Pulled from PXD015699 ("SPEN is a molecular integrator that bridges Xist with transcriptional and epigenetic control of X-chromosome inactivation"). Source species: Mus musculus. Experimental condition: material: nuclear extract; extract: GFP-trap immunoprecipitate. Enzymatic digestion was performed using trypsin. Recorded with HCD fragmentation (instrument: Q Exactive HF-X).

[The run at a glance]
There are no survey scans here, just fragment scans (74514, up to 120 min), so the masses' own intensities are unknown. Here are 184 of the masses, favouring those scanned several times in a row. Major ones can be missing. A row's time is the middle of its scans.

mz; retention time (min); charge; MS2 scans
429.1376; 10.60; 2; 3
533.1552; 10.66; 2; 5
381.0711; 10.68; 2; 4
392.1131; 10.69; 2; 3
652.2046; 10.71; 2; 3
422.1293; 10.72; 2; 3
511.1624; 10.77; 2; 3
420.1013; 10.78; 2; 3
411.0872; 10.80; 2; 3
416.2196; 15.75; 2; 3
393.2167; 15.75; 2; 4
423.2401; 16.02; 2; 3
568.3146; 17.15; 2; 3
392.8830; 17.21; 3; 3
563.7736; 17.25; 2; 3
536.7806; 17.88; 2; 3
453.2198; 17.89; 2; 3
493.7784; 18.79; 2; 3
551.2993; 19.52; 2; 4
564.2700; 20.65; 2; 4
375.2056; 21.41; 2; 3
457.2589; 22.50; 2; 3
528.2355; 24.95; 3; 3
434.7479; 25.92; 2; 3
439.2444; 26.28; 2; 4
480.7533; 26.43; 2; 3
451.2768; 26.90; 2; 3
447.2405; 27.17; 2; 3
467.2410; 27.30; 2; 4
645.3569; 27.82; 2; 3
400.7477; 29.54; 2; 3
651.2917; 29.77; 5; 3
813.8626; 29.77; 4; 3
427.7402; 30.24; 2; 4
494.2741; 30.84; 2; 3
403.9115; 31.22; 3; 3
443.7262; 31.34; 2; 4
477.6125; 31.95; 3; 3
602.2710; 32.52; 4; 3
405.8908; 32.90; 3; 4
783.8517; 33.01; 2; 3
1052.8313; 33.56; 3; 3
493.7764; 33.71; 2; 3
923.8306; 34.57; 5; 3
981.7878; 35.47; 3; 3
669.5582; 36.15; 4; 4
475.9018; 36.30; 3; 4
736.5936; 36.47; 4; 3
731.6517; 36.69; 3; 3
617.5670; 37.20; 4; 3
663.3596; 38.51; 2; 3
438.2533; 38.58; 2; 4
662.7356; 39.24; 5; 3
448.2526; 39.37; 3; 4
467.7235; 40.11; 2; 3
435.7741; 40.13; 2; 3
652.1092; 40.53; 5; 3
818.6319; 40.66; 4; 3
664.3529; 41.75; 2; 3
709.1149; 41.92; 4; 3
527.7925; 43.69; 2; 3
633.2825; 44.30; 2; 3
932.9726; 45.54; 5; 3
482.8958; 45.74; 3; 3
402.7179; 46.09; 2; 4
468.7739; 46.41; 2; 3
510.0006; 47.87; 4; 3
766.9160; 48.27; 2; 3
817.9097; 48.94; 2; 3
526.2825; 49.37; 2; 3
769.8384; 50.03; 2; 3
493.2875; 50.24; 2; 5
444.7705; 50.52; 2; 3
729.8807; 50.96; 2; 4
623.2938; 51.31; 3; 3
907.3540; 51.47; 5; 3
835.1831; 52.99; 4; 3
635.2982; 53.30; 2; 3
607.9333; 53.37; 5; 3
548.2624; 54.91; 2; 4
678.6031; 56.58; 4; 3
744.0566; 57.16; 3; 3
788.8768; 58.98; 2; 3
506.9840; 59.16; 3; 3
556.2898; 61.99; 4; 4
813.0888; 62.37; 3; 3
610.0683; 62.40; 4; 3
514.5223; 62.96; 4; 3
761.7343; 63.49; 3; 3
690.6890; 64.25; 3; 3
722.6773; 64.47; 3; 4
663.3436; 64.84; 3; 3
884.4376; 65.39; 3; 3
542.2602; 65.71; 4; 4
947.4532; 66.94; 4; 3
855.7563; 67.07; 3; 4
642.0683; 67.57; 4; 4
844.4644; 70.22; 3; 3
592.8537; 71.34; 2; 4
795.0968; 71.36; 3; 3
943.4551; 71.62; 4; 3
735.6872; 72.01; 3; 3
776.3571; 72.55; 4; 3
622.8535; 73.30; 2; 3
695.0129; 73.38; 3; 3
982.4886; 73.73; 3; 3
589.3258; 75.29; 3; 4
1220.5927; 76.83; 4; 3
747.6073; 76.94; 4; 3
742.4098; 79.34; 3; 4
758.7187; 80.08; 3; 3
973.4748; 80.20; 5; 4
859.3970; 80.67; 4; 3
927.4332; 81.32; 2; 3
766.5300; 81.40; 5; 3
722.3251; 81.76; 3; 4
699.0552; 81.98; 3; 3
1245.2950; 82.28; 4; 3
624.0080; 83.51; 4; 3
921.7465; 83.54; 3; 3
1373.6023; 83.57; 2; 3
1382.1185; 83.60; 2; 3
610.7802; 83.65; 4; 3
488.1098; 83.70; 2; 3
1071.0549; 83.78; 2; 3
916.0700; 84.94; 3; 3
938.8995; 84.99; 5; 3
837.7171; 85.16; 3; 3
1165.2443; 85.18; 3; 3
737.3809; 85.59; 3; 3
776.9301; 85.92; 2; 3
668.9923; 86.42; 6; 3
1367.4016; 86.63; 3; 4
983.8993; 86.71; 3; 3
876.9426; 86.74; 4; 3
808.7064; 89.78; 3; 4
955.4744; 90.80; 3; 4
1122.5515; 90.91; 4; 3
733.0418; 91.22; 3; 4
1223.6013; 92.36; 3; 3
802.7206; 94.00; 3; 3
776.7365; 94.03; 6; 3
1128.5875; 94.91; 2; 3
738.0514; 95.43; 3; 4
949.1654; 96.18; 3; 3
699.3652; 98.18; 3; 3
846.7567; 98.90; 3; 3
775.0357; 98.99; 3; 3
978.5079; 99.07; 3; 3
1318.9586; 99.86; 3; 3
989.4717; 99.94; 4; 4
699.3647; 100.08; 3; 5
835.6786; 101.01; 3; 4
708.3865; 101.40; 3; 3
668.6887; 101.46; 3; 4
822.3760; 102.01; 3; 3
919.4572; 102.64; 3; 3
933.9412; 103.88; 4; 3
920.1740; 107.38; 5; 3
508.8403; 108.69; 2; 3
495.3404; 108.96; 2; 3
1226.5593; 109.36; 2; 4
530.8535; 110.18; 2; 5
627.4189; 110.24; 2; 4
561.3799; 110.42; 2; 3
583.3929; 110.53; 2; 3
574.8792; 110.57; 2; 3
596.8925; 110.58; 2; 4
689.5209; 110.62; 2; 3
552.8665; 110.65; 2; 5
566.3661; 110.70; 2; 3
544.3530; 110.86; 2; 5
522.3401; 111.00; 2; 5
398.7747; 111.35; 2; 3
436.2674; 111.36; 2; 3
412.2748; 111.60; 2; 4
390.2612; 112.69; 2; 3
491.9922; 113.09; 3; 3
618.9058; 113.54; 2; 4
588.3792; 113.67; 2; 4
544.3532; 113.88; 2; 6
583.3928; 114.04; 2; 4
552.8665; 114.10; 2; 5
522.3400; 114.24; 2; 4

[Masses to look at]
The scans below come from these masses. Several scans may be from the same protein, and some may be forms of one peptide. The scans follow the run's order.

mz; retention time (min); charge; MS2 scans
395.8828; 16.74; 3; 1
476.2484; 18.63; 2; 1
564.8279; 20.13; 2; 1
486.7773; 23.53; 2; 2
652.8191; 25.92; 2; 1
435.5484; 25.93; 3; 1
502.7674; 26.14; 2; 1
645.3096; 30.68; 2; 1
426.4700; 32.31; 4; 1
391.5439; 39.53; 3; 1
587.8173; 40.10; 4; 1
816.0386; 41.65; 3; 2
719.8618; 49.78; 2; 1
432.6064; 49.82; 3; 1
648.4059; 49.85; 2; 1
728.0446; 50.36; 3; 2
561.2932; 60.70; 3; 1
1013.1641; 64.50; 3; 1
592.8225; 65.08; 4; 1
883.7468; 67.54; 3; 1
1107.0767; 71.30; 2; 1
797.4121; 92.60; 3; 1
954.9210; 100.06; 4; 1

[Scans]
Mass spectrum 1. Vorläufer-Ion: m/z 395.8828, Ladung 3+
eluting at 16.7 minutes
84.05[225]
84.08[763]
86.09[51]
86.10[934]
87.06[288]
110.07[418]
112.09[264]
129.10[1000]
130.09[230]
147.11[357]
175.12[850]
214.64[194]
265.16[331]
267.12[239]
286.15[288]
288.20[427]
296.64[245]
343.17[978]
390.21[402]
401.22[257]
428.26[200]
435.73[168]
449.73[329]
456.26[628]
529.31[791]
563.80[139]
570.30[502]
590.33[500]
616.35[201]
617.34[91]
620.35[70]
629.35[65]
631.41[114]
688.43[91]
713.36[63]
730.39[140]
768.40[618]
Leading candidate: RDAINSPERK
How sure: 99%
Alternatives: nothing close
From: Lysine-specific demethylase 5B (Kdm5b, Q80Y84)
Fragment ions:
84.05[225] E-H2O immonium
84.08[763] K-NH3 immonium
86.09[51] unassigned
86.10[934] L/I immonium
87.06[288] N immonium
110.07[418] unassigned
112.09[264] R-NH3 immonium
129.10[1000] y1-H2O
130.09[230] y1-NH3
147.11[357] y1
175.12[850] unassigned
214.64[194] unassigned
265.16[331] y4 2+
267.12[239] unassigned
286.15[288] int(ER)
288.20[427] unassigned
296.64[245] unassigned
343.17[978] b3
390.21[402] p-NH3 3+
401.22[257] unassigned
428.26[200] a4
435.73[168] unassigned
449.73[329] unassigned
456.26[628] b4
529.31[791] y4
563.80[139] unassigned
570.30[502] b5
590.33[500] unassigned
616.35[201] y5
617.34[91] unassigned
620.35[70] unassigned
629.35[65] unassigned
631.41[114] unassigned
688.43[91] unassigned
713.36[63] y6-NH3
730.39[140] y6
768.40[618] unassigned

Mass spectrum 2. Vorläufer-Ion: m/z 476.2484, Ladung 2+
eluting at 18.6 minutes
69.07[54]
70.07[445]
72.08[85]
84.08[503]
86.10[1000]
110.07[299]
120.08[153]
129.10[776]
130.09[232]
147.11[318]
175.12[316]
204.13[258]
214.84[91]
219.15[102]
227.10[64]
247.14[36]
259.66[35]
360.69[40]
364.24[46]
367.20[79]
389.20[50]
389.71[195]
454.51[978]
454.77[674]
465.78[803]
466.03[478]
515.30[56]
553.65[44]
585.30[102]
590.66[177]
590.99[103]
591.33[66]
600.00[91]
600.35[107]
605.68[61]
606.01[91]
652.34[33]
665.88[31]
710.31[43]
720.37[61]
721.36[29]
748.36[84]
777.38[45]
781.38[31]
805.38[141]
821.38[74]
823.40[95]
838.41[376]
Leading candidate: IGEREYGK
How sure: 99%
Alternatives: nothing close
From: Polynucleotide 5'-hydroxyl-kinase NOL9 (Nol9, Q3TZX8)
Fragment ions:
69.07[54] unassigned
70.07[445] unassigned
72.08[85] unassigned
84.08[503] K-NH3 immonium
86.10[1000] L/I immonium
110.07[299] unassigned
120.08[153] unassigned
129.10[776] y1-H2O
130.09[232] y1-NH3
147.11[318] y1
175.12[316] unassigned
204.13[258] y2
214.84[91] unassigned
219.15[102] unassigned
227.10[64] unassigned
247.14[36] unassigned
259.66[35] unassigned
360.69[40] unassigned
364.24[46] unassigned
367.20[79] y3
389.20[50] unassigned
389.71[195] unassigned
454.51[978] unassigned
454.77[674] unassigned
465.78[803] unassigned
466.03[478] unassigned
515.30[56] unassigned
553.65[44] unassigned
585.30[102] b5
590.66[177] unassigned
590.99[103] unassigned
591.33[66] unassigned
600.00[91] unassigned
600.35[107] unassigned
605.68[61] unassigned
606.01[91] unassigned
652.34[33] y5
665.88[31] unassigned
710.31[43] unassigned
720.37[61] a6
721.36[29] unassigned
748.36[84] b6
777.38[45] unassigned
781.38[31] y6
805.38[141] b7
821.38[74] y7-NH3
823.40[95] unassigned
838.41[376] y7

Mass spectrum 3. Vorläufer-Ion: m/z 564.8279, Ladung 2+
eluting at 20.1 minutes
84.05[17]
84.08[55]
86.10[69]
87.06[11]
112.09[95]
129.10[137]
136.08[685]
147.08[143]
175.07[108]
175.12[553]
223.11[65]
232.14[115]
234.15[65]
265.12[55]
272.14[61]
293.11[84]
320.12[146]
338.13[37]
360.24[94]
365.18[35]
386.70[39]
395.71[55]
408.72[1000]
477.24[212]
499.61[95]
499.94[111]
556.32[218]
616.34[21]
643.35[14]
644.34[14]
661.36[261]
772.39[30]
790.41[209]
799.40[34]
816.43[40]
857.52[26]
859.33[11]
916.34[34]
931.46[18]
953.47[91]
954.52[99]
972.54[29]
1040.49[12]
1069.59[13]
Leading candidate: RDKIIVNDR
How sure: 85%
Alternatives: RDQKEALLR (prob. 10%)
The fragments do not clearly separate these candidates.
From: RNA-splicing ligase RtcB homolog (Rtcb, Q99LF4)
Fragment ions for the first candidate:
84.05[17] unassigned
84.08[55] K-NH3 immonium
86.10[69] L/I immonium
87.06[11] N immonium
112.09[95] R-NH3 immonium
129.10[137] unassigned
136.08[685] unassigned
147.08[143] unassigned
175.07[108] unassigned
175.12[553] y1
223.11[65] unassigned
232.14[115] unassigned
234.15[65] unassigned
265.12[55] unassigned
272.14[61] b2
293.11[84] unassigned
320.12[146] unassigned
338.13[37] unassigned
360.24[94] unassigned
365.18[35] unassigned
386.70[39] unassigned
395.71[55] unassigned
408.72[1000] unassigned
477.24[212] unassigned
499.61[95] unassigned
499.94[111] unassigned
556.32[218] p-NH3 2+
616.34[21] y5
643.35[14] unassigned
644.34[14] unassigned
661.36[261] unassigned
772.39[30] unassigned
790.41[209] unassigned
799.40[34] unassigned
816.43[40] unassigned
857.52[26] y7
859.33[11] unassigned
916.34[34] unassigned
931.46[18] unassigned
953.47[91] unassigned
954.52[99] b8
972.54[29] y8
1040.49[12] unassigned
1069.59[13] unassigned

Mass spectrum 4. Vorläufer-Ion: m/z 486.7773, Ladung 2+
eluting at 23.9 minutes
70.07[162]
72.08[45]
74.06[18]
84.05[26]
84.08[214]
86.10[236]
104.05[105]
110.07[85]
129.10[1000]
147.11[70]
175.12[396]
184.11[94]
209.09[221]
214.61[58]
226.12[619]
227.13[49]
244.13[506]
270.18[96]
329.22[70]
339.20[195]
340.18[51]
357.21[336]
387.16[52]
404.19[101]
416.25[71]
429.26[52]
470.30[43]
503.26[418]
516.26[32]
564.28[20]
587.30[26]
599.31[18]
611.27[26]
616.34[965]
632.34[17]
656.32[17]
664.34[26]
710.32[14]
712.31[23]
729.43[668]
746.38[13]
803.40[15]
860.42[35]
Leading candidate: DKIIVNDR
How sure: 99%
Alternatives: nothing close
From: RNA-splicing ligase RtcB homolog (Rtcb, Q99LF4)
Fragment ions:
70.07[162] unassigned
72.08[45] V immonium
74.06[18] unassigned
84.05[26] unassigned
84.08[214] K-NH3 immonium
86.10[236] L/I immonium
104.05[105] unassigned
110.07[85] unassigned
129.10[1000] unassigned
147.11[70] unassigned
175.12[396] y1
184.11[94] unassigned
209.09[221] unassigned
214.61[58] unassigned
226.12[619] b2-H2O
227.13[49] unassigned
244.13[506] b2
270.18[96] unassigned
329.22[70] a3
339.20[195] b3-H2O
340.18[51] b3-NH3
357.21[336] b3
387.16[52] y3-NH3
404.19[101] y3
416.25[71] unassigned
429.26[52] y7 2+
470.30[43] b4
503.26[418] y4
516.26[32] unassigned
564.28[20] unassigned
587.30[26] unassigned
599.31[18] y5-NH3
611.27[26] unassigned
616.34[965] y5
632.34[17] unassigned
656.32[17] unassigned
664.34[26] unassigned
710.32[14] unassigned
712.31[23] unassigned
729.43[668] y6
746.38[13] unassigned
803.40[15] unassigned
860.42[35] unassigned

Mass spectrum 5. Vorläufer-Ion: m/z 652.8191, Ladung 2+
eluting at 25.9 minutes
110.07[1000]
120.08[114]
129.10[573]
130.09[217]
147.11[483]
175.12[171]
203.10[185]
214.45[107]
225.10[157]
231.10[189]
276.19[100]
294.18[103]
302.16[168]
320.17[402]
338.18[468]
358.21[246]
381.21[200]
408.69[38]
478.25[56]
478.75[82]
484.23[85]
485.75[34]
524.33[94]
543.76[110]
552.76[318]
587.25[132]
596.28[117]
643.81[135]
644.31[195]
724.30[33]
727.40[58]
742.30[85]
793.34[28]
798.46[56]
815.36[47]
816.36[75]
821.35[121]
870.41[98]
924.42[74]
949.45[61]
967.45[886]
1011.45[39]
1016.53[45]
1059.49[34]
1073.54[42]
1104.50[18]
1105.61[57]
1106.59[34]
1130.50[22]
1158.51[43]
Leading candidate: LSHPKDMDSFK
How sure: 99%
Alternatives: nothing close
From: Lysine-specific demethylase 5B (Kdm5b, Q80Y84)
Fragment ions:
110.07[1000] H immonium
120.08[114] F immonium
129.10[573] y1-H2O
130.09[217] y1-NH3
147.11[483] y1
175.12[171] unassigned
203.10[185] unassigned
214.45[107] unassigned
225.10[157] int(SH)
231.10[189] unassigned
276.19[100] unassigned
294.18[103] y2
302.16[168] unassigned
320.17[402] b3-H2O
338.18[468] b3
358.21[246] unassigned
381.21[200] y3
408.69[38] unassigned
478.25[56] unassigned
478.75[82] unassigned
484.23[85] y8 2+
485.75[34] unassigned
524.33[94] unassigned
543.76[110] y9-H2O 2+
552.76[318] y9 2+
587.25[132] int(PKDMD)
596.28[117] y10 2+
643.81[135] p-H2O 2+
644.31[195] p-NH3 2+
724.30[33] y6-H2O
727.40[58] unassigned
742.30[85] y6
793.34[28] unassigned
798.46[56] unassigned
815.36[47] unassigned
816.36[75] unassigned
821.35[121] unassigned
870.41[98] y7
924.42[74] b8
949.45[61] y8-H2O
967.45[886] y8
1011.45[39] b9
1016.53[45] unassigned
1059.49[34] unassigned
1073.54[42] unassigned
1104.50[18] y9
1105.61[57] unassigned
1106.59[34] unassigned
1130.50[22] unassigned
1158.51[43] b10

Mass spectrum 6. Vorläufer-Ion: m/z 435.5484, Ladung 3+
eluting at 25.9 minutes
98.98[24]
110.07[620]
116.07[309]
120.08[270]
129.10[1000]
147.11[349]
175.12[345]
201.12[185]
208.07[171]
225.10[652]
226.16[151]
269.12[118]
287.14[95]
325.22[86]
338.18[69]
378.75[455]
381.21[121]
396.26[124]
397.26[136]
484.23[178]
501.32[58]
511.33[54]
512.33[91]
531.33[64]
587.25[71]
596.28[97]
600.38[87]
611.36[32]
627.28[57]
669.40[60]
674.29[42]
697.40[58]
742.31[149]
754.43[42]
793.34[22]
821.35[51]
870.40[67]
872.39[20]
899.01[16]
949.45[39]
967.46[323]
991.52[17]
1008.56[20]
Same neutral mass as scan 5, in a different charge state and at about the same time. Recurring here: scan 5's b3, y1, y3, y6, y7, y8, y8 2+ and y10 2+.
Leading candidate: LSHPKDMDSFK
How sure: 99%
Alternatives: nothing close
From: Lysine-specific demethylase 5B (Kdm5b, Q80Y84)
Fragment ions:
98.98[24] unassigned
110.07[620] H immonium
116.07[309] unassigned
120.08[270] F immonium
129.10[1000] y1-H2O
147.11[349] y1
175.12[345] unassigned
201.12[185] b2
208.07[171] unassigned
225.10[652] unassigned
226.16[151] unassigned
269.12[118] unassigned
287.14[95] unassigned
325.22[86] unassigned
338.18[69] b3
378.75[455] unassigned
381.21[121] y3
396.26[124] unassigned
397.26[136] unassigned
484.23[178] y8 2+
501.32[58] unassigned
511.33[54] unassigned
512.33[91] unassigned
531.33[64] unassigned
587.25[71] int(PKDMD)
596.28[97] y10 2+
600.38[87] unassigned
611.36[32] unassigned
627.28[57] y5
669.40[60] unassigned
674.29[42] unassigned
697.40[58] unassigned
742.31[149] y6
754.43[42] unassigned
793.34[22] unassigned
821.35[51] unassigned
870.40[67] y7
872.39[20] unassigned
899.01[16] unassigned
949.45[39] y8-H2O
967.46[323] y8
991.52[17] unassigned
1008.56[20] unassigned

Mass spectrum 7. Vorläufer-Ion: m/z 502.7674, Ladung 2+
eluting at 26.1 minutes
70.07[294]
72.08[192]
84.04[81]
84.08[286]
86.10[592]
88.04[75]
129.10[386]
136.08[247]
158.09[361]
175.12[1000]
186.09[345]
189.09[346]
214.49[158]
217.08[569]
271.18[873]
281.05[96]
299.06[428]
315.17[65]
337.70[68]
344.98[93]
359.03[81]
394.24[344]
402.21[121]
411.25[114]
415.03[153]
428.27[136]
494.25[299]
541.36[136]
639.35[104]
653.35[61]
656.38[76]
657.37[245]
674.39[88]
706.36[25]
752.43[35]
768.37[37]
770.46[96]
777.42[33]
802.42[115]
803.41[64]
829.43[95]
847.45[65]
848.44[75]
Leading candidate: NAYDIPRR
How sure: 98%
Alternatives: nothing close
From: Integrator complex subunit 6 (Ints6, Q6PCM2) (or a close relative)
Fragment ions:
70.07[294] P immonium
72.08[192] unassigned
84.04[81] unassigned
84.08[286] unassigned
86.10[592] L/I immonium
88.04[75] D immonium
129.10[386] unassigned
136.08[247] Y immonium
158.09[361] a2
175.12[1000] y1
186.09[345] b2
189.09[346] unassigned
214.49[158] unassigned
217.08[569] unassigned
271.18[873] y4 2+
281.05[96] unassigned
299.06[428] unassigned
315.17[65] unassigned
337.70[68] unassigned
344.98[93] unassigned
359.03[81] unassigned
394.24[344] unassigned
402.21[121] unassigned
411.25[114] y3-NH3
415.03[153] unassigned
428.27[136] y3
494.25[299] p-NH3 2+
541.36[136] y4
639.35[104] y5-NH3
653.35[61] unassigned
656.38[76] y5
657.37[245] unassigned
674.39[88] unassigned
706.36[25] unassigned
752.43[35] unassigned
768.37[37] unassigned
770.46[96] unassigned
777.42[33] unassigned
802.42[115] y6-NH3
803.41[64] unassigned
829.43[95] unassigned
847.45[65] unassigned
848.44[75] unassigned

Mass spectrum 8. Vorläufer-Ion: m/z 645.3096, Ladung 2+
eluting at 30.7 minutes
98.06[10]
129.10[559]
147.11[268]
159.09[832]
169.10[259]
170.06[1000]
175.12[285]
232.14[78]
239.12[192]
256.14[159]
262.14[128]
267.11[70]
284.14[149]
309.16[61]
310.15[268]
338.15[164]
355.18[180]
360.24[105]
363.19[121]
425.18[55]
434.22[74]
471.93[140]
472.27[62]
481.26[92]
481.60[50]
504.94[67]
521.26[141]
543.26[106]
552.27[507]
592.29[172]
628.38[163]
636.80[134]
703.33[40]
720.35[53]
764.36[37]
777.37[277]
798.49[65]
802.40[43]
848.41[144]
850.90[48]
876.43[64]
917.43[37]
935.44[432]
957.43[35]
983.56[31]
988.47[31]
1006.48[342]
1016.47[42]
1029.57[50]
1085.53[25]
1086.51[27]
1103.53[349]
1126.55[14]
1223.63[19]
Leading candidate: WPASAGQASATDK
How sure: 99%
Alternatives: nothing close
From: Lysine-specific demethylase 5B (Kdm5b, Q80Y84)
Fragment ions:
98.06[10] unassigned
129.10[559] y1-H2O
147.11[268] y1
159.09[832] W immonium
169.10[259] int(PA)
170.06[1000] unassigned
175.12[285] unassigned
232.14[78] unassigned
239.12[192] unassigned
256.14[159] a2
262.14[128] y2
267.11[70] unassigned
284.14[149] b2
309.16[61] unassigned
310.15[268] unassigned
338.15[164] unassigned
355.18[180] b3
360.24[105] unassigned
363.19[121] y3
425.18[55] unassigned
434.22[74] y4
471.93[140] unassigned
472.27[62] unassigned
481.26[92] unassigned
481.60[50] unassigned
504.94[67] unassigned
521.26[141] y5
543.26[106] y12-H2O 2+
552.27[507] y12 2+
592.29[172] y6
628.38[163] unassigned
636.80[134] p-NH3 2+
703.33[40] y7-NH3
720.35[53] y7
764.36[37] unassigned
777.37[277] y8
798.49[65] unassigned
802.40[43] unassigned
848.41[144] y9
850.90[48] unassigned
876.43[64] unassigned
917.43[37] y10-H2O
935.44[432] y10
957.43[35] unassigned
983.56[31] unassigned
988.47[31] y11-H2O
1006.48[342] y11
1016.47[42] unassigned
1029.57[50] unassigned
1085.53[25] y12-H2O
1086.51[27] y12-NH3
1103.53[349] y12
1126.55[14] unassigned
1223.63[19] unassigned

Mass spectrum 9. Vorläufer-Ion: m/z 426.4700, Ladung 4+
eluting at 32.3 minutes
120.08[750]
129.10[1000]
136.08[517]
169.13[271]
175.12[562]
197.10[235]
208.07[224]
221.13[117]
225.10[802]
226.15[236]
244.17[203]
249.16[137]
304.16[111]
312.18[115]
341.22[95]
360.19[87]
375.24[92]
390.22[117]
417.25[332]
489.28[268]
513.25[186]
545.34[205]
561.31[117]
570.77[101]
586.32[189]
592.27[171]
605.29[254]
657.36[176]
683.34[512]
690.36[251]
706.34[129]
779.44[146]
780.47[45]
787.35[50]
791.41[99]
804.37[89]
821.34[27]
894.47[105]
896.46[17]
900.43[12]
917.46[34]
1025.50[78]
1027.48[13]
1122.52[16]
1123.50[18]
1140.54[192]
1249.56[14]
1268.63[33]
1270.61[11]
Against scan 5, the neutral mass is about 398.23 Da heavier. Shifted by that mass, divided by the ion's charge: scan 5's y1 to 545.34 (y4 here), y3 to 779.44 (y6 here), y6 to 1140.54 (y9 here), y7 to 1268.63 (y10 here), y8 2+ to 683.34 (y11 2+ here).
Leading candidate: LSHPKDMDSFKLER
How sure: 99%
Alternatives: nothing close
From: Lysine-specific demethylase 5B (Kdm5b, Q80Y84)
Fragment ions:
120.08[750] F immonium
129.10[1000] unassigned
136.08[517] unassigned
169.13[271] unassigned
175.12[562] y1
197.10[235] unassigned
208.07[224] unassigned
221.13[117] unassigned
225.10[802] unassigned
226.15[236] unassigned
244.17[203] unassigned
249.16[137] unassigned
304.16[111] y2
312.18[115] unassigned
341.22[95] unassigned
360.19[87] unassigned
375.24[92] unassigned
390.22[117] y6 2+
417.25[332] y3
489.28[268] unassigned
513.25[186] y8 2+
545.34[205] y4
561.31[117] unassigned
570.77[101] y9 2+
586.32[189] unassigned
592.27[171] unassigned
605.29[254] unassigned
657.36[176] unassigned
683.34[512] y11 2+
690.36[251] unassigned
706.34[129] unassigned
779.44[146] y6
780.47[45] unassigned
787.35[50] unassigned
791.41[99] unassigned
804.37[89] unassigned
821.34[27] unassigned
894.47[105] y7
896.46[17] unassigned
900.43[12] unassigned
917.46[34] unassigned
1025.50[78] y8
1027.48[13] unassigned
1122.52[16] y9-H2O
1123.50[18] y9-NH3
1140.54[192] y9
1249.56[14] unassigned
1268.63[33] y10
1270.61[11] unassigned

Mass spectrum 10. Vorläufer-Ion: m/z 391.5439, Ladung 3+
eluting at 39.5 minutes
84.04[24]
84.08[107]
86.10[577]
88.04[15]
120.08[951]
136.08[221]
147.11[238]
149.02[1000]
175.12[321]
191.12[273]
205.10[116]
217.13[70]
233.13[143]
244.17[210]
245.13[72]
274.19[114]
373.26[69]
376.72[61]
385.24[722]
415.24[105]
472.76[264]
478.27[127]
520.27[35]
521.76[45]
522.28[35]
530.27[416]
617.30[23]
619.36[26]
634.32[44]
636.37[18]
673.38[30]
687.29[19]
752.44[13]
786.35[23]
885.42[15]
Leading candidate: LDDRNWVVR
How sure: 99%
Alternatives: nothing close
From: Polynucleotide 5'-hydroxyl-kinase NOL9 (Nol9, Q3TZX8)
Fragment ions:
84.04[24] unassigned
84.08[107] unassigned
86.10[577] L/I immonium
88.04[15] D immonium
120.08[951] unassigned
136.08[221] unassigned
147.11[238] unassigned
149.02[1000] unassigned
175.12[321] y1
191.12[273] unassigned
205.10[116] unassigned
217.13[70] unassigned
233.13[143] unassigned
244.17[210] unassigned
245.13[72] unassigned
274.19[114] y2
373.26[69] unassigned
376.72[61] unassigned
385.24[722] unassigned
415.24[105] y6 2+
472.76[264] y7 2+
478.27[127] unassigned
520.27[35] unassigned
521.76[45] y8-NH3 2+
522.28[35] unassigned
530.27[416] y8 2+
617.30[23] unassigned
619.36[26] unassigned
634.32[44] unassigned
636.37[18] unassigned
673.38[30] y5
687.29[19] unassigned
752.44[13] unassigned
786.35[23] unassigned
885.42[15] unassigned

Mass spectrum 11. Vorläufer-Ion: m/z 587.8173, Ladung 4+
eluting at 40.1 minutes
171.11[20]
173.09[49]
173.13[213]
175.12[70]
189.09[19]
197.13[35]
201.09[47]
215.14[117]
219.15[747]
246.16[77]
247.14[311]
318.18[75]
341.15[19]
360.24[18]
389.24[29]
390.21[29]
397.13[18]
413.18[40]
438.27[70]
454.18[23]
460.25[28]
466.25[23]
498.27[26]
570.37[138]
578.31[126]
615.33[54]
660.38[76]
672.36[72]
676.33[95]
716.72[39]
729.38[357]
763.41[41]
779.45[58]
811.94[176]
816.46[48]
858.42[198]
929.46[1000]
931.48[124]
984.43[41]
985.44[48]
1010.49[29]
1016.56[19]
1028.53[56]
Leading candidate: SLSTSHLPGLTTHNNKPFIQR
How sure: 90%
Alternatives: nothing close
From: Protein Shroom4 (Shroom4, Q1W617)
Fragment ions:
171.11[20] unassigned
173.09[49] unassigned
173.13[213] a2
175.12[70] y1
189.09[19] unassigned
197.13[35] unassigned
201.09[47] unassigned
215.14[117] unassigned
219.15[747] unassigned
246.16[77] unassigned
247.14[311] unassigned
318.18[75] unassigned
341.15[19] unassigned
360.24[18] unassigned
389.24[29] unassigned
390.21[29] unassigned
397.13[18] unassigned
413.18[40] unassigned
438.27[70] unassigned
454.18[23] unassigned
460.25[28] unassigned
466.25[23] unassigned
498.27[26] unassigned
570.37[138] unassigned
578.31[126] unassigned
615.33[54] unassigned
660.38[76] y5
672.36[72] unassigned
676.33[95] unassigned
716.72[39] y19 3+
729.38[357] unassigned
763.41[41] y13 2+
779.45[58] unassigned
811.94[176] y14 2+
816.46[48] unassigned
858.42[198] unassigned
929.46[1000] unassigned
931.48[124] unassigned
984.43[41] unassigned
985.44[48] unassigned
1010.49[29] unassigned
1016.56[19] y8
1028.53[56] unassigned
Looks chimeric with: FVAEGGPELEK [z=2] - b2 247.14, b3 318.18, y3 389.24, y5 615.33, y6 672.36, y7 729.38, y8 858.42, y9 929.46, y10 1028.53

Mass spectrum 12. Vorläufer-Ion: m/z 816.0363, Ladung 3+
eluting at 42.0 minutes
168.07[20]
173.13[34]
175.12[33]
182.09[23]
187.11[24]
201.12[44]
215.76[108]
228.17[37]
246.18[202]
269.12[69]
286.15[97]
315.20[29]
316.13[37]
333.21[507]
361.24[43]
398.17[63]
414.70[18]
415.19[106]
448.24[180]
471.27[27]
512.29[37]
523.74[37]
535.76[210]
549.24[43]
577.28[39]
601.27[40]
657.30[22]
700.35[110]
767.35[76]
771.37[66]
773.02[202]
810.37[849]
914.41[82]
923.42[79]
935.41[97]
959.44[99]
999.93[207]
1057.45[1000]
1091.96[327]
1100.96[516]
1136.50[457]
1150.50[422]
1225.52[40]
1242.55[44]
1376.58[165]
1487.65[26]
Leading candidate: unassigned

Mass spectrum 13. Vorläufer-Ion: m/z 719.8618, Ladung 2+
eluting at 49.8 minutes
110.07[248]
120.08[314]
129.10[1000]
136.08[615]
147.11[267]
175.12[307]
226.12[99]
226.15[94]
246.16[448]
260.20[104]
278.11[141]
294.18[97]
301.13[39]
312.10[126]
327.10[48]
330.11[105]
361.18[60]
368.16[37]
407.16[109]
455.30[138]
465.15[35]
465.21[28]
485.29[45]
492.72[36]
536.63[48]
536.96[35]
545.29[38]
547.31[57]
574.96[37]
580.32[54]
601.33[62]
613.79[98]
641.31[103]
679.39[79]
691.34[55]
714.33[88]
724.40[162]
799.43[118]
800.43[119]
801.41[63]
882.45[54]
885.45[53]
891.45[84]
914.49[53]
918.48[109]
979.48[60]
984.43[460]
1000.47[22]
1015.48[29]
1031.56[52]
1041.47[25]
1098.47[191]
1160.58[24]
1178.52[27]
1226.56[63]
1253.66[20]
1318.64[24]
Leading candidate: YNELGHPFGYLK selected as M+1
How sure: 99%
Alternatives: nothing close
From: Integrator complex subunit 6 (Ints6, Q6PCM2)
Fragment ions:
110.07[248] H immonium
120.08[314] F immonium
129.10[1000] y1-H2O
136.08[615] Y immonium
147.11[267] y1
175.12[307] unassigned
226.12[99] unassigned
226.15[94] unassigned
246.16[448] unassigned
260.20[104] y2
278.11[141] b2
294.18[97] unassigned
301.13[39] unassigned
312.10[126] unassigned
327.10[48] unassigned
330.11[105] unassigned
361.18[60] unassigned
368.16[37] unassigned
407.16[109] b3
455.30[138] unassigned
465.15[35] unassigned
465.21[28] int(PFGY)
485.29[45] unassigned
492.72[36] unassigned
536.63[48] unassigned
536.96[35] unassigned
545.29[38] unassigned
547.31[57] unassigned
574.96[37] unassigned
580.32[54] unassigned
601.33[62] unassigned
613.79[98] unassigned
641.31[103] unassigned
679.39[79] unassigned
691.34[55] unassigned
714.33[88] unassigned
724.40[162] y6
799.43[118] unassigned
800.43[119] unassigned
801.41[63] unassigned
882.45[54] unassigned
885.45[53] unassigned
891.45[84] unassigned
914.49[53] unassigned
918.48[109] y8
979.48[60] unassigned
984.43[460] unassigned
1000.47[22] unassigned
1015.48[29] unassigned
1031.56[52] y9
1041.47[25] unassigned
1098.47[191] unassigned
1160.58[24] unassigned
1178.52[27] b10
1226.56[63] unassigned
1253.66[20] unassigned
1318.64[24] unassigned

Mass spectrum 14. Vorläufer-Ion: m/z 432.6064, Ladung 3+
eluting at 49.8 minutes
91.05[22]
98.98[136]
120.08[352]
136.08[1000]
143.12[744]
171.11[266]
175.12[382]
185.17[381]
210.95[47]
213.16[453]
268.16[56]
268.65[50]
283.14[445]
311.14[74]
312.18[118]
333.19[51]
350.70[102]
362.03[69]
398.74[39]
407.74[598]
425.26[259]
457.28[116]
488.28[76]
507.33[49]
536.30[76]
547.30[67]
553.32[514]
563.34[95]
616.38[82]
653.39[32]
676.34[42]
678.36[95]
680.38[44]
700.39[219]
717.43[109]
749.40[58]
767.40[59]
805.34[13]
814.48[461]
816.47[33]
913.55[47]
Leading candidate: GLVLVPTKELAR
How sure: 99%
Alternatives: nothing close
From: Probable ATP-dependent RNA helicase DDX56 (Ddx56, Q9D0R4)
Fragment ions:
91.05[22] unassigned
98.98[136] unassigned
120.08[352] unassigned
136.08[1000] unassigned
143.12[744] a2
171.11[266] b2
175.12[382] y1
185.17[381] int(LV-CO)
210.95[47] unassigned
213.16[453] int(LV)
268.16[56] unassigned
268.65[50] unassigned
283.14[445] unassigned
311.14[74] unassigned
312.18[118] unassigned
333.19[51] unassigned
350.70[102] unassigned
362.03[69] unassigned
398.74[39] y7-H2O 2+
407.74[598] y7 2+
425.26[259] unassigned
457.28[116] y8 2+
488.28[76] y4
507.33[49] unassigned
536.30[76] unassigned
547.30[67] unassigned
553.32[514] unassigned
563.34[95] unassigned
616.38[82] y5
653.39[32] unassigned
676.34[42] unassigned
678.36[95] unassigned
680.38[44] unassigned
700.39[219] unassigned
717.43[109] y6
749.40[58] unassigned
767.40[59] unassigned
805.34[13] unassigned
814.48[461] y7
816.47[33] unassigned
913.55[47] y8

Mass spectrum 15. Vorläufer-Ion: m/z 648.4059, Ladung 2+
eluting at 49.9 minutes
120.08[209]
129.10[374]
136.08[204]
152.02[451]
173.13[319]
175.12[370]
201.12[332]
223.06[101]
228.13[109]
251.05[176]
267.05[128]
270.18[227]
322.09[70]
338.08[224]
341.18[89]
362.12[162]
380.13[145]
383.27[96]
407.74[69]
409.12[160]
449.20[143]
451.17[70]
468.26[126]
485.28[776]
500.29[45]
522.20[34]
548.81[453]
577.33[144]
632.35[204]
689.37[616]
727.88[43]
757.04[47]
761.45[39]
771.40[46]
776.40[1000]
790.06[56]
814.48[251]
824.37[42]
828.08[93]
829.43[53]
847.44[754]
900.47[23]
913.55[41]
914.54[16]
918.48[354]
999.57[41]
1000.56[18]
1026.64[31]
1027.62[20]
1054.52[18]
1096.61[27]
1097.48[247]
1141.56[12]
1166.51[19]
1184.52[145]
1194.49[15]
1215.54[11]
The same neutral mass as scan 14, at another charge and at about the same time. Shared peaks include that scan's y1, y7, y7 2+ and y8.
Leading candidate: GLVLVPTKELAR
How sure: 90%
Alternatives: nothing close
From: Probable ATP-dependent RNA helicase DDX56 (Ddx56, Q9D0R4)
Fragment ions:
120.08[209] unassigned
129.10[374] unassigned
136.08[204] unassigned
152.02[451] unassigned
173.13[319] unassigned
175.12[370] y1
201.12[332] unassigned
223.06[101] unassigned
228.13[109] unassigned
251.05[176] unassigned
267.05[128] unassigned
270.18[227] b3
322.09[70] unassigned
338.08[224] unassigned
341.18[89] unassigned
362.12[162] unassigned
380.13[145] unassigned
383.27[96] b4
407.74[69] y7 2+
409.12[160] unassigned
449.20[143] unassigned
451.17[70] unassigned
468.26[126] unassigned
485.28[776] unassigned
500.29[45] unassigned
522.20[34] unassigned
548.81[453] unassigned
577.33[144] unassigned
632.35[204] unassigned
689.37[616] unassigned
727.88[43] unassigned
757.04[47] unassigned
761.45[39] unassigned
771.40[46] unassigned
776.40[1000] unassigned
790.06[56] unassigned
814.48[251] y7
824.37[42] unassigned
828.08[93] unassigned
829.43[53] unassigned
847.44[754] unassigned
900.47[23] unassigned
913.55[41] y8
914.54[16] unassigned
918.48[354] unassigned
999.57[41] unassigned
1000.56[18] unassigned
1026.64[31] y9
1027.62[20] unassigned
1054.52[18] unassigned
1096.61[27] unassigned
1097.48[247] unassigned
1141.56[12] unassigned
1166.51[19] unassigned
1184.52[145] unassigned
1194.49[15] unassigned
1215.54[11] unassigned

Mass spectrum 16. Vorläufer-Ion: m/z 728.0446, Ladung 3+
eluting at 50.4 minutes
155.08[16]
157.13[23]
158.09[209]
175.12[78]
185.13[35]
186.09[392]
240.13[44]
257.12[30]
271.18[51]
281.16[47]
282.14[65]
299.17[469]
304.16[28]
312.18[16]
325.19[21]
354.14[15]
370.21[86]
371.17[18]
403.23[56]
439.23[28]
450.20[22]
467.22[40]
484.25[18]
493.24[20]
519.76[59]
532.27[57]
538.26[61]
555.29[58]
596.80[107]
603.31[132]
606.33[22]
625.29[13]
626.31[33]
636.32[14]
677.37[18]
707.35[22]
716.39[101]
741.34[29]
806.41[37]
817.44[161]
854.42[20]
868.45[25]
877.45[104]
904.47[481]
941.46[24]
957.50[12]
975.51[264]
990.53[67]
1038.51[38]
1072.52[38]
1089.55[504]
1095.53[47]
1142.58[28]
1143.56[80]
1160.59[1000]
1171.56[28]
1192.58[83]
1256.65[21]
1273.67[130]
Leading candidate: AVAVHQAEALPGPSLDQWHR
How sure: 99%
Alternatives: nothing close
From: ADP-ribosylation factor-like protein 6-interacting protein 4 (Arl6ip4, Q9JM93)
Fragment ions:
155.08[16] unassigned
157.13[23] unassigned
158.09[209] y1-NH3
175.12[78] y1
185.13[35] unassigned
186.09[392] unassigned
240.13[44] unassigned
257.12[30] unassigned
271.18[51] unassigned
281.16[47] unassigned
282.14[65] unassigned
299.17[469] unassigned
304.16[28] unassigned
312.18[16] y2
325.19[21] unassigned
354.14[15] unassigned
370.21[86] unassigned
371.17[18] unassigned
403.23[56] unassigned
439.23[28] b9 2+
450.20[22] unassigned
467.22[40] unassigned
484.25[18] unassigned
493.24[20] unassigned
519.76[59] y8 2+
532.27[57] unassigned
538.26[61] unassigned
555.29[58] unassigned
596.80[107] y10 2+
603.31[132] unassigned
606.33[22] b6
625.29[13] unassigned
626.31[33] y4
636.32[14] unassigned
677.37[18] b7
707.35[22] unassigned
716.39[101] unassigned
741.34[29] y5
806.41[37] b8
817.44[161] unassigned
854.42[20] y6
868.45[25] unassigned
877.45[104] b9
904.47[481] unassigned
941.46[24] y7
957.50[12] unassigned
975.51[264] unassigned
990.53[67] b10
1038.51[38] y8
1072.52[38] unassigned
1089.55[504] unassigned
1095.53[47] y9
1142.58[28] unassigned
1143.56[80] unassigned
1160.59[1000] unassigned
1171.56[28] unassigned
1192.58[83] y10
1256.65[21] unassigned
1273.67[130] unassigned

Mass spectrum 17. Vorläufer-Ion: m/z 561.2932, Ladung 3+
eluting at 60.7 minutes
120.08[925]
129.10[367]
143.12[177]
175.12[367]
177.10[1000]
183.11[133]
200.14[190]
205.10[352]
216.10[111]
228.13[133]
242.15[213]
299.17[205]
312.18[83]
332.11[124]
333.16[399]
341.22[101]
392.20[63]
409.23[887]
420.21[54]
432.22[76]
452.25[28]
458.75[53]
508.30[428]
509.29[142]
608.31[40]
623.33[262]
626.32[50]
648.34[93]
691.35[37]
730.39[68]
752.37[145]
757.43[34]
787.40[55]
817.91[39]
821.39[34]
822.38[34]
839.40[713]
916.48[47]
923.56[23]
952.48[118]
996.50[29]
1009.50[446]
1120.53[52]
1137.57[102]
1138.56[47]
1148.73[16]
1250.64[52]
Leading candidate: GFQVLQGISEDVPHR
How sure: 99%
Alternatives: nothing close
From: Integrator complex subunit 6 (Ints6, Q6PCM2)
Fragment ions:
120.08[925] F immonium
129.10[367] unassigned
143.12[177] unassigned
175.12[367] y1
177.10[1000] a2
183.11[133] unassigned
200.14[190] int(QV-CO)
205.10[352] b2
216.10[111] unassigned
228.13[133] int(QV)
242.15[213] int(LQ)
299.17[205] int(LQG)
312.18[83] y2
332.11[124] int(SED)
333.16[399] b3
341.22[101] int(QVL)
392.20[63] y3-NH3
409.23[887] y3
420.21[54] y7 2+
432.22[76] b4
452.25[28] unassigned
458.75[53] unassigned
508.30[428] y4
509.29[142] unassigned
608.31[40] unassigned
623.33[262] y5
626.32[50] unassigned
648.34[93] unassigned
691.35[37] unassigned
730.39[68] b7
752.37[145] y6
757.43[34] unassigned
787.40[55] unassigned
817.91[39] unassigned
821.39[34] y7-H2O
822.38[34] y7-NH3
839.40[713] y7
916.48[47] unassigned
923.56[23] unassigned
952.48[118] y8
996.50[29] unassigned
1009.50[446] y9
1120.53[52] y10-NH3
1137.57[102] y10
1138.56[47] unassigned
1148.73[16] unassigned
1250.64[52] y11

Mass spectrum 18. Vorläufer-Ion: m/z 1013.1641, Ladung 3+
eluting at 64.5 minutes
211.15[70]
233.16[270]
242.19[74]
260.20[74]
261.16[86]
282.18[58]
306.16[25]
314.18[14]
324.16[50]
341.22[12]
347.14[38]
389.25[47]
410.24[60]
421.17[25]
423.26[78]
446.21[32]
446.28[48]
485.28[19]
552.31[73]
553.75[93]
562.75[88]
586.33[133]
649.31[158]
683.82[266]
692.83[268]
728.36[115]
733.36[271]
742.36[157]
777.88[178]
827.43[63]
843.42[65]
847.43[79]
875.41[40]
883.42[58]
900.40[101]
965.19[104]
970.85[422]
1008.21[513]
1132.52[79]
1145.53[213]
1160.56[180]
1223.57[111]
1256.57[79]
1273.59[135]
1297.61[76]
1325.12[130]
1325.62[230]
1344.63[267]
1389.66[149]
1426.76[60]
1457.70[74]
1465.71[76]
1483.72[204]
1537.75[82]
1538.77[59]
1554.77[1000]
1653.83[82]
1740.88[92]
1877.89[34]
Leading candidate: FLKGQDEDQVHSVPIAQMGNYQEYLK
How sure: 99%
Alternatives: nothing close
From: Integrator complex subunit 6 (Ints6, Q6PCM2)
Fragment ions:
211.15[70] int(PI)
233.16[270] a2
242.19[74] y2-H2O
260.20[74] y2
261.16[86] b2
282.18[58] int(PIA)
306.16[25] int(VHS-H2O)
314.18[14] int(KGQ)
324.16[50] int(VHS)
341.22[12] unassigned
347.14[38] unassigned
389.25[47] b3
410.24[60] int(PIAQ)
421.17[25] int(YQE)
423.26[78] y3
446.21[32] unassigned
446.28[48] b4
485.28[19] unassigned
552.31[73] y4
553.75[93] unassigned
562.75[88] unassigned
586.33[133] unassigned
649.31[158] b11 2+
683.82[266] b12-H2O 2+
692.83[268] b12 2+
728.36[115] unassigned
733.36[271] b13-H2O 2+
742.36[157] b13 2+
777.88[178] y13 2+
827.43[63] unassigned
843.42[65] y6
847.43[79] b15 2+
875.41[40] unassigned
883.42[58] unassigned
900.40[101] unassigned
965.19[104] unassigned
970.85[422] unassigned
1008.21[513] unassigned
1132.52[79] unassigned
1145.53[213] y9
1160.56[180] b10
1223.57[111] y21-H2O 2+
1256.57[79] y10-NH3
1273.59[135] y10
1297.61[76] b11
1325.12[130] y23 2+
1325.62[230] y23 2+ isotope
1344.63[267] y11
1389.66[149] unassigned
1426.76[60] unassigned
1457.70[74] y12
1465.71[76] b13-H2O
1483.72[204] b13
1537.75[82] y13-NH3
1538.77[59] unassigned
1554.77[1000] y13
1653.83[82] y14
1740.88[92] y15
1877.89[34] unassigned

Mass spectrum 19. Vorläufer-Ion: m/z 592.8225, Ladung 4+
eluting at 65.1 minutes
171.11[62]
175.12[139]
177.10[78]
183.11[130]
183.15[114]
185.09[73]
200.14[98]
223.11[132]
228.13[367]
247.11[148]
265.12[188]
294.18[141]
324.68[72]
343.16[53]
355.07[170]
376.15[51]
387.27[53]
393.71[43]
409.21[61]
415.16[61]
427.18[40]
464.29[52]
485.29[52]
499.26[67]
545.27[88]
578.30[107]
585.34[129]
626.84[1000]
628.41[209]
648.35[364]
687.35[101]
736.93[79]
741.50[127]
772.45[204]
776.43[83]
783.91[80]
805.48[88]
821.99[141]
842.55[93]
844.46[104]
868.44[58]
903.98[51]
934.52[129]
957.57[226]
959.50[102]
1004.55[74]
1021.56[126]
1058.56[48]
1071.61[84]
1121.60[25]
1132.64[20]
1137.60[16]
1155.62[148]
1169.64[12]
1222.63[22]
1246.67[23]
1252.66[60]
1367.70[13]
Leading candidate: EYTGFQVALLNKDLKPQTFR
How sure: 90%
Alternatives: nothing close
From: Integrator complex subunit 6 (Ints6, Q6PCM2)
Fragment ions:
171.11[62] unassigned
175.12[139] y1
177.10[78] unassigned
183.11[130] unassigned
183.15[114] unassigned
185.09[73] unassigned
200.14[98] unassigned
223.11[132] unassigned
228.13[367] unassigned
247.11[148] unassigned
265.12[188] a2
294.18[141] unassigned
324.68[72] y5 2+
343.16[53] unassigned
355.07[170] unassigned
376.15[51] b3-H2O
387.27[53] unassigned
393.71[43] unassigned
409.21[61] unassigned
415.16[61] unassigned
427.18[40] unassigned
464.29[52] unassigned
485.29[52] unassigned
499.26[67] unassigned
545.27[88] unassigned
578.30[107] unassigned
585.34[129] unassigned
626.84[1000] unassigned
628.41[209] unassigned
648.35[364] y5
687.35[101] unassigned
736.93[79] y12 2+
741.50[127] unassigned
772.45[204] y13 2+
776.43[83] unassigned
783.91[80] unassigned
805.48[88] unassigned
821.99[141] y14 2+
842.55[93] unassigned
844.46[104] unassigned
868.44[58] unassigned
903.98[51] unassigned
934.52[129] unassigned
957.57[226] unassigned
959.50[102] unassigned
1004.55[74] y8
1021.56[126] unassigned
1058.56[48] unassigned
1071.61[84] unassigned
1121.60[25] unassigned
1132.64[20] y9
1137.60[16] unassigned
1155.62[148] unassigned
1169.64[12] unassigned
1222.63[22] unassigned
1246.67[23] y10
1252.66[60] unassigned
1367.70[13] unassigned
Looks chimeric with: AGVALDPPVDVFVHQSK [z=3] - b3 228.13, y4 499.26, y7 844.46, y8 959.50, y9 1058.56, y10 1155.62, y11 1252.66, y12 1367.70

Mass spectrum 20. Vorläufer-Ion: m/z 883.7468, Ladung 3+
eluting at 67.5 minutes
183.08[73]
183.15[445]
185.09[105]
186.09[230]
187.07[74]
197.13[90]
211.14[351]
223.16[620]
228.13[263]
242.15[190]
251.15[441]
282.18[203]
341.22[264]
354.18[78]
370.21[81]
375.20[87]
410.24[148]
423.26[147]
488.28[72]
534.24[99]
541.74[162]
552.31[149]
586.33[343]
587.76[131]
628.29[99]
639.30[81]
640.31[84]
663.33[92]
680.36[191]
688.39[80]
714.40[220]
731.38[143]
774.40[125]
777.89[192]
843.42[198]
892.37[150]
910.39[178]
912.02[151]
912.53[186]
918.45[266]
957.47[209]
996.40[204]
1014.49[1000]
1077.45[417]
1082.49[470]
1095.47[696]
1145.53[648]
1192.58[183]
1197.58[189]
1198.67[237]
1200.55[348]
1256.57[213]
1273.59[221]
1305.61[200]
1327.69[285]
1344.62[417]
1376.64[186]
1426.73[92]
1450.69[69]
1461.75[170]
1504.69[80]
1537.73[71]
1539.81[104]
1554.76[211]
Compared with scan 18, this peptide measures about 388.25 Da lighter. Recurring here: scan 18's y3, y4, y6, y9, y10, y11, y13 and y13 2+. Shifted by that mass: scan 18's b13 to 1095.47 (b10 here).
Leading candidate: GQDEDQVHSVPIAQMGNYQEYLK
How sure: 99%
Alternatives: nothing close
From: Integrator complex subunit 6 (Ints6, Q6PCM2)
Fragment ions:
183.08[73] unassigned
183.15[445] int(PI-CO)
185.09[105] unassigned
186.09[230] b2
187.07[74] unassigned
197.13[90] int(VP)
211.14[351] int(PI)
223.16[620] unassigned
228.13[263] int(QV)
242.15[190] unassigned
251.15[441] unassigned
282.18[203] int(PIA)
341.22[264] unassigned
354.18[78] unassigned
370.21[81] unassigned
375.20[87] unassigned
410.24[148] int(PIAQ)
423.26[147] y3
488.28[72] unassigned
534.24[99] unassigned
541.74[162] unassigned
552.31[149] y4
586.33[343] unassigned
587.76[131] b11-H2O 2+
628.29[99] y10-H2O 2+
639.30[81] unassigned
640.31[84] unassigned
663.33[92] y5-NH3
680.36[191] y5
688.39[80] unassigned
714.40[220] unassigned
731.38[143] unassigned
774.40[125] unassigned
777.89[192] y13 2+
843.42[198] y6
892.37[150] unassigned
910.39[178] unassigned
912.02[151] unassigned
912.53[186] unassigned
918.45[266] unassigned
957.47[209] y7
996.40[204] b9
1014.49[1000] y8
1077.45[417] b10-H2O
1082.49[470] unassigned
1095.47[696] b10
1145.53[648] y9
1192.58[183] unassigned
1197.58[189] unassigned
1198.67[237] unassigned
1200.55[348] unassigned
1256.57[213] y10-NH3
1273.59[221] y10
1305.61[200] b12
1327.69[285] unassigned
1344.62[417] y11
1376.64[186] b13
1426.73[92] unassigned
1450.69[69] unassigned
1461.75[170] unassigned
1504.69[80] b14
1537.73[71] y13-NH3
1539.81[104] unassigned
1554.76[211] y13

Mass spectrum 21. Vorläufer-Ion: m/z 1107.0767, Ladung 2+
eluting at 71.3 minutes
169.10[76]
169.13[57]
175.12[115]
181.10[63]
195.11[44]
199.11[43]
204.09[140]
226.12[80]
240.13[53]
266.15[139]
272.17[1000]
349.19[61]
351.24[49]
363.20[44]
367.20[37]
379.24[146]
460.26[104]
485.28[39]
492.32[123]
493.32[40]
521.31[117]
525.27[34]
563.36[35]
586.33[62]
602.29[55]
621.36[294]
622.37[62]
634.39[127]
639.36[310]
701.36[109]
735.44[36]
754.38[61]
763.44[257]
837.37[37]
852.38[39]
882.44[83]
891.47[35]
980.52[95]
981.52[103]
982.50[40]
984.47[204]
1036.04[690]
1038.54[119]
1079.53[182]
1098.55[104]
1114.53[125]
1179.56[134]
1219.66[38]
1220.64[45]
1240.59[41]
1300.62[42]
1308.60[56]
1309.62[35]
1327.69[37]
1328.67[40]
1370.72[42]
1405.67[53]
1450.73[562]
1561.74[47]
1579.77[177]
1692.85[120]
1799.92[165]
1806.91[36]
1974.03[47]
Leading candidate: AAPPALLEPLQQPADVSQDPR
How sure: 99%
Alternatives: nothing close
From: Mediator of RNA polymerase II transcription subunit 25 (Med25, Q8VCB2)
Fragment ions:
169.10[76] int(AP)
169.13[57] unassigned
175.12[115] y1
181.10[63] unassigned
195.11[44] int(PP)
199.11[43] unassigned
204.09[140] unassigned
226.12[80] int(QP)
240.13[53] b3
266.15[139] int(APP)
272.17[1000] y2
349.19[61] unassigned
351.24[49] unassigned
363.20[44] unassigned
367.20[37] unassigned
379.24[146] int(PPAL)
460.26[104] unassigned
485.28[39] unassigned
492.32[123] int(PPALL)
493.32[40] a6
521.31[117] b6
525.27[34] unassigned
563.36[35] unassigned
586.33[62] unassigned
602.29[55] y5
621.36[294] int(PPALLE)
622.37[62] unassigned
634.39[127] b7
639.36[310] unassigned
701.36[109] y6
735.44[36] a8
754.38[61] unassigned
763.44[257] b8
837.37[37] unassigned
852.38[39] unassigned
882.44[83] unassigned
891.47[35] unassigned
980.52[95] unassigned
981.52[103] unassigned
982.50[40] unassigned
984.47[204] y9
1036.04[690] y19 2+
1038.54[119] unassigned
1079.53[182] unassigned
1098.55[104] unassigned
1114.53[125] unassigned
1179.56[134] unassigned
1219.66[38] unassigned
1220.64[45] unassigned
1240.59[41] y11
1300.62[42] unassigned
1308.60[56] unassigned
1309.62[35] unassigned
1327.69[37] unassigned
1328.67[40] unassigned
1370.72[42] unassigned
1405.67[53] unassigned
1450.73[562] y13
1561.74[47] unassigned
1579.77[177] y14
1692.85[120] y15
1799.92[165] unassigned
1806.91[36] unassigned
1974.03[47] y18

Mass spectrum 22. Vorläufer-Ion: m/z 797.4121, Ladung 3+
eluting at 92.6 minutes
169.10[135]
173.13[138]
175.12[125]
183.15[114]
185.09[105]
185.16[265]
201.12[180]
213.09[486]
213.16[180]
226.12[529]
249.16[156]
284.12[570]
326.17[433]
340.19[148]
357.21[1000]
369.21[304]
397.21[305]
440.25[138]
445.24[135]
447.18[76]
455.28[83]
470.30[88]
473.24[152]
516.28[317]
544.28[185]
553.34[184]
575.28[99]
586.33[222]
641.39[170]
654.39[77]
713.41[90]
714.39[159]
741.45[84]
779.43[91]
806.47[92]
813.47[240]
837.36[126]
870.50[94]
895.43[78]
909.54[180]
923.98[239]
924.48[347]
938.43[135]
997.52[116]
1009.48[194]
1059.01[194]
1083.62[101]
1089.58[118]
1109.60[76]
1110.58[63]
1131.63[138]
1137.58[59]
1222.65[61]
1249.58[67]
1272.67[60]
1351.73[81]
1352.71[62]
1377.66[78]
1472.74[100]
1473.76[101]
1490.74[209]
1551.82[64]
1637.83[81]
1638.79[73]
Leading candidate: APDLFPSDFKFDTPVDKLPQL
How sure: 90%
Alternatives: nothing close
From: Transcription initiation factor IIB (Gtf2b, P62915)
Fragment ions:
169.10[135] b2
173.13[138] unassigned
175.12[125] unassigned
183.15[114] unassigned
185.09[105] unassigned
185.16[265] unassigned
201.12[180] unassigned
213.09[486] unassigned
213.16[180] unassigned
226.12[529] unassigned
249.16[156] unassigned
284.12[570] b3
326.17[433] int(PDL)
340.19[148] y3-NH3
357.21[1000] y3
369.21[304] a4
397.21[305] b4
440.25[138] int(PVDK)
445.24[135] int(LFPS)
447.18[76] int(FPSD)
455.28[83] unassigned
470.30[88] y4
473.24[152] int(PDLF)
516.28[317] a5
544.28[185] b5
553.34[184] int(PVDKL)
575.28[99] int(PSDFK)
586.33[222] unassigned
641.39[170] unassigned
654.39[77] unassigned
713.41[90] y6
714.39[159] unassigned
741.45[84] unassigned
779.43[91] unassigned
806.47[92] unassigned
813.47[240] unassigned
837.36[126] unassigned
870.50[94] unassigned
895.43[78] unassigned
909.54[180] y8
923.98[239] y16 2+
924.48[347] y16 2+ isotope
938.43[135] unassigned
997.52[116] y17 2+
1009.48[194] unassigned
1059.01[194] unassigned
1083.62[101] unassigned
1089.58[118] unassigned
1109.60[76] unassigned
1110.58[63] unassigned
1131.63[138] unassigned
1137.58[59] unassigned
1222.65[61] unassigned
1249.58[67] unassigned
1272.67[60] y11
1351.73[81] unassigned
1352.71[62] unassigned
1377.66[78] unassigned
1472.74[100] unassigned
1473.76[101] unassigned
1490.74[209] unassigned
1551.82[64] unassigned
1637.83[81] unassigned
1638.79[73] unassigned

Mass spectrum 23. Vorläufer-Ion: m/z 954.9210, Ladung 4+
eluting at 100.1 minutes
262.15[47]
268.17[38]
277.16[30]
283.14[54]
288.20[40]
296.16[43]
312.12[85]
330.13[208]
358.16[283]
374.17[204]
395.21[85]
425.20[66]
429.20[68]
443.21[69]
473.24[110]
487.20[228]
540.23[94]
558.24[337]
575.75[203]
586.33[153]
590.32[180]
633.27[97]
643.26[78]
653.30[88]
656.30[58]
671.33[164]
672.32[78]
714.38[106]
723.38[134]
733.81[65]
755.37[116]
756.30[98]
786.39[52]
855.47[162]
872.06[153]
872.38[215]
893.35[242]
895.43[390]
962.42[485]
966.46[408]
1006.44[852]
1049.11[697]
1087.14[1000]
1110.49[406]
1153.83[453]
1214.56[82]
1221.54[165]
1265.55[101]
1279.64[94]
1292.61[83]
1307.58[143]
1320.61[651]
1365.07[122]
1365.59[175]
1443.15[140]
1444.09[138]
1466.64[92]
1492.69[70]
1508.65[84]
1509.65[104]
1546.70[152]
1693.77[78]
Leading candidate: DLEEALEMGVDWSLREGYAWAEDKEHCEEYGR selected as M+1
How sure: 90%
Alternatives: nothing close
From: RNA-splicing ligase RtcB homolog (Rtcb, Q99LF4)
Fragment ions:
262.15[47] unassigned
268.17[38] unassigned
277.16[30] unassigned
283.14[54] unassigned
288.20[40] unassigned
296.16[43] unassigned
312.12[85] int(EEA-H2O)
330.13[208] int(EEA)
358.16[283] b3
374.17[204] unassigned
395.21[85] y3
425.20[66] unassigned
429.20[68] unassigned
443.21[69] int(LEEA)
473.24[110] unassigned
487.20[228] b4
540.23[94] b5-H2O
558.24[337] b5
575.75[203] y9 2+
586.33[153] unassigned
590.32[180] unassigned
633.27[97] y10 2+
643.26[78] unassigned
653.30[88] y5
656.30[58] unassigned
671.33[164] b6
672.32[78] unassigned
714.38[106] unassigned
723.38[134] unassigned
733.81[65] unassigned
755.37[116] unassigned
756.30[98] y6
786.39[52] unassigned
855.47[162] unassigned
872.06[153] y21 3+
872.38[215] unassigned
893.35[242] y7
895.43[390] unassigned
962.42[485] y24 3+
966.46[408] unassigned
1006.44[852] unassigned
1049.11[697] y26 3+
1087.14[1000] unassigned
1110.49[406] y28 3+
1153.83[453] unassigned
1214.56[82] unassigned
1221.54[165] unassigned
1265.55[101] unassigned
1279.64[94] unassigned
1292.61[83] unassigned
1307.58[143] y21 2+
1320.61[651] unassigned
1365.07[122] y22 2+
1365.59[175] unassigned
1443.15[140] y24 2+
1444.09[138] unassigned
1466.64[92] unassigned
1492.69[70] unassigned
1508.65[84] y25 2+
1509.65[104] unassigned
1546.70[152] unassigned
1693.77[78] unassigned

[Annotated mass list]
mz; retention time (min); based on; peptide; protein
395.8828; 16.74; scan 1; RDAINSPERK; Kdm5b
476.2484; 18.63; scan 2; IGEREYGK; Nol9
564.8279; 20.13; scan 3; RDKIIVNDR; Rtcb
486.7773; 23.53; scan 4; DKIIVNDR; Rtcb
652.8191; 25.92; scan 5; LSHPKDMDSFK; Kdm5b
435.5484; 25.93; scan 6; LSHPKDMDSFK; Kdm5b
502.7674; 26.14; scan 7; NAYDIPRR; Ints6 (or a close relative)
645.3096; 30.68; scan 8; WPASAGQASATDK; Kdm5b
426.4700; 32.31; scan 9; LSHPKDMDSFKLER; Kdm5b
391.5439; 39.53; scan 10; LDDRNWVVR; Nol9
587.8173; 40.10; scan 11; SLSTSHLPGLTTHNNKPFIQR; Shroom4
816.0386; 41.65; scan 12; unknown; -
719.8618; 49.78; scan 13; YNELGHPFGYLK selected as M+1; Ints6
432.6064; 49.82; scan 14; GLVLVPTKELAR; Ddx56
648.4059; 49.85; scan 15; GLVLVPTKELAR; Ddx56
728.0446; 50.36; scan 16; AVAVHQAEALPGPSLDQWHR; Arl6ip4
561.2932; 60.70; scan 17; GFQVLQGISEDVPHR; Ints6
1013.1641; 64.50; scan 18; FLKGQDEDQVHSVPIAQMGNYQEYLK; Ints6
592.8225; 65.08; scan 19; EYTGFQVALLNKDLKPQTFR; Ints6
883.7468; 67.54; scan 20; GQDEDQVHSVPIAQMGNYQEYLK; Ints6
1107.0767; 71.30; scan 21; AAPPALLEPLQQPADVSQDPR; Med25
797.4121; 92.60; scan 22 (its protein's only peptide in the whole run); APDLFPSDFKFDTPVDKLPQL; Gtf2b (rests on one peptide)
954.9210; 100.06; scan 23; DLEEALEMGVDWSLREGYAWAEDKEHCEEYGR selected as M+1; Rtcb

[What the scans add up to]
- Scans 1, 5, 6, 8 and 9: 4 peptides of Lysine-specific demethylase 5B (Kdm5b, Q80Y84). These scans cover residues 1291-1303, 1400-1409 and 1440-1453 of its 1544 residues.
- Scans 2 and 10: 2 peptides of Polynucleotide 5'-hydroxyl-kinase NOL9 (Nol9, Q3TZX8). These scans cover residues 224-232 and 695-702 of its 714 residues.
- Scans 3, 4 and 23: 3 peptides of RNA-splicing ligase RtcB homolog (Rtcb, Q99LF4). These scans cover residues 167-198 and 283-291 of its 505 residues.
- Scans 7, 13, 17, 18, 19 and 20: 6 peptides of Integrator complex subunit 6 (Ints6, Q6PCM2). These scans cover residues 358-369, 500-514, 522-549 and 569-594 of its 883 residues. 1 of the peptides could also come from a close relative.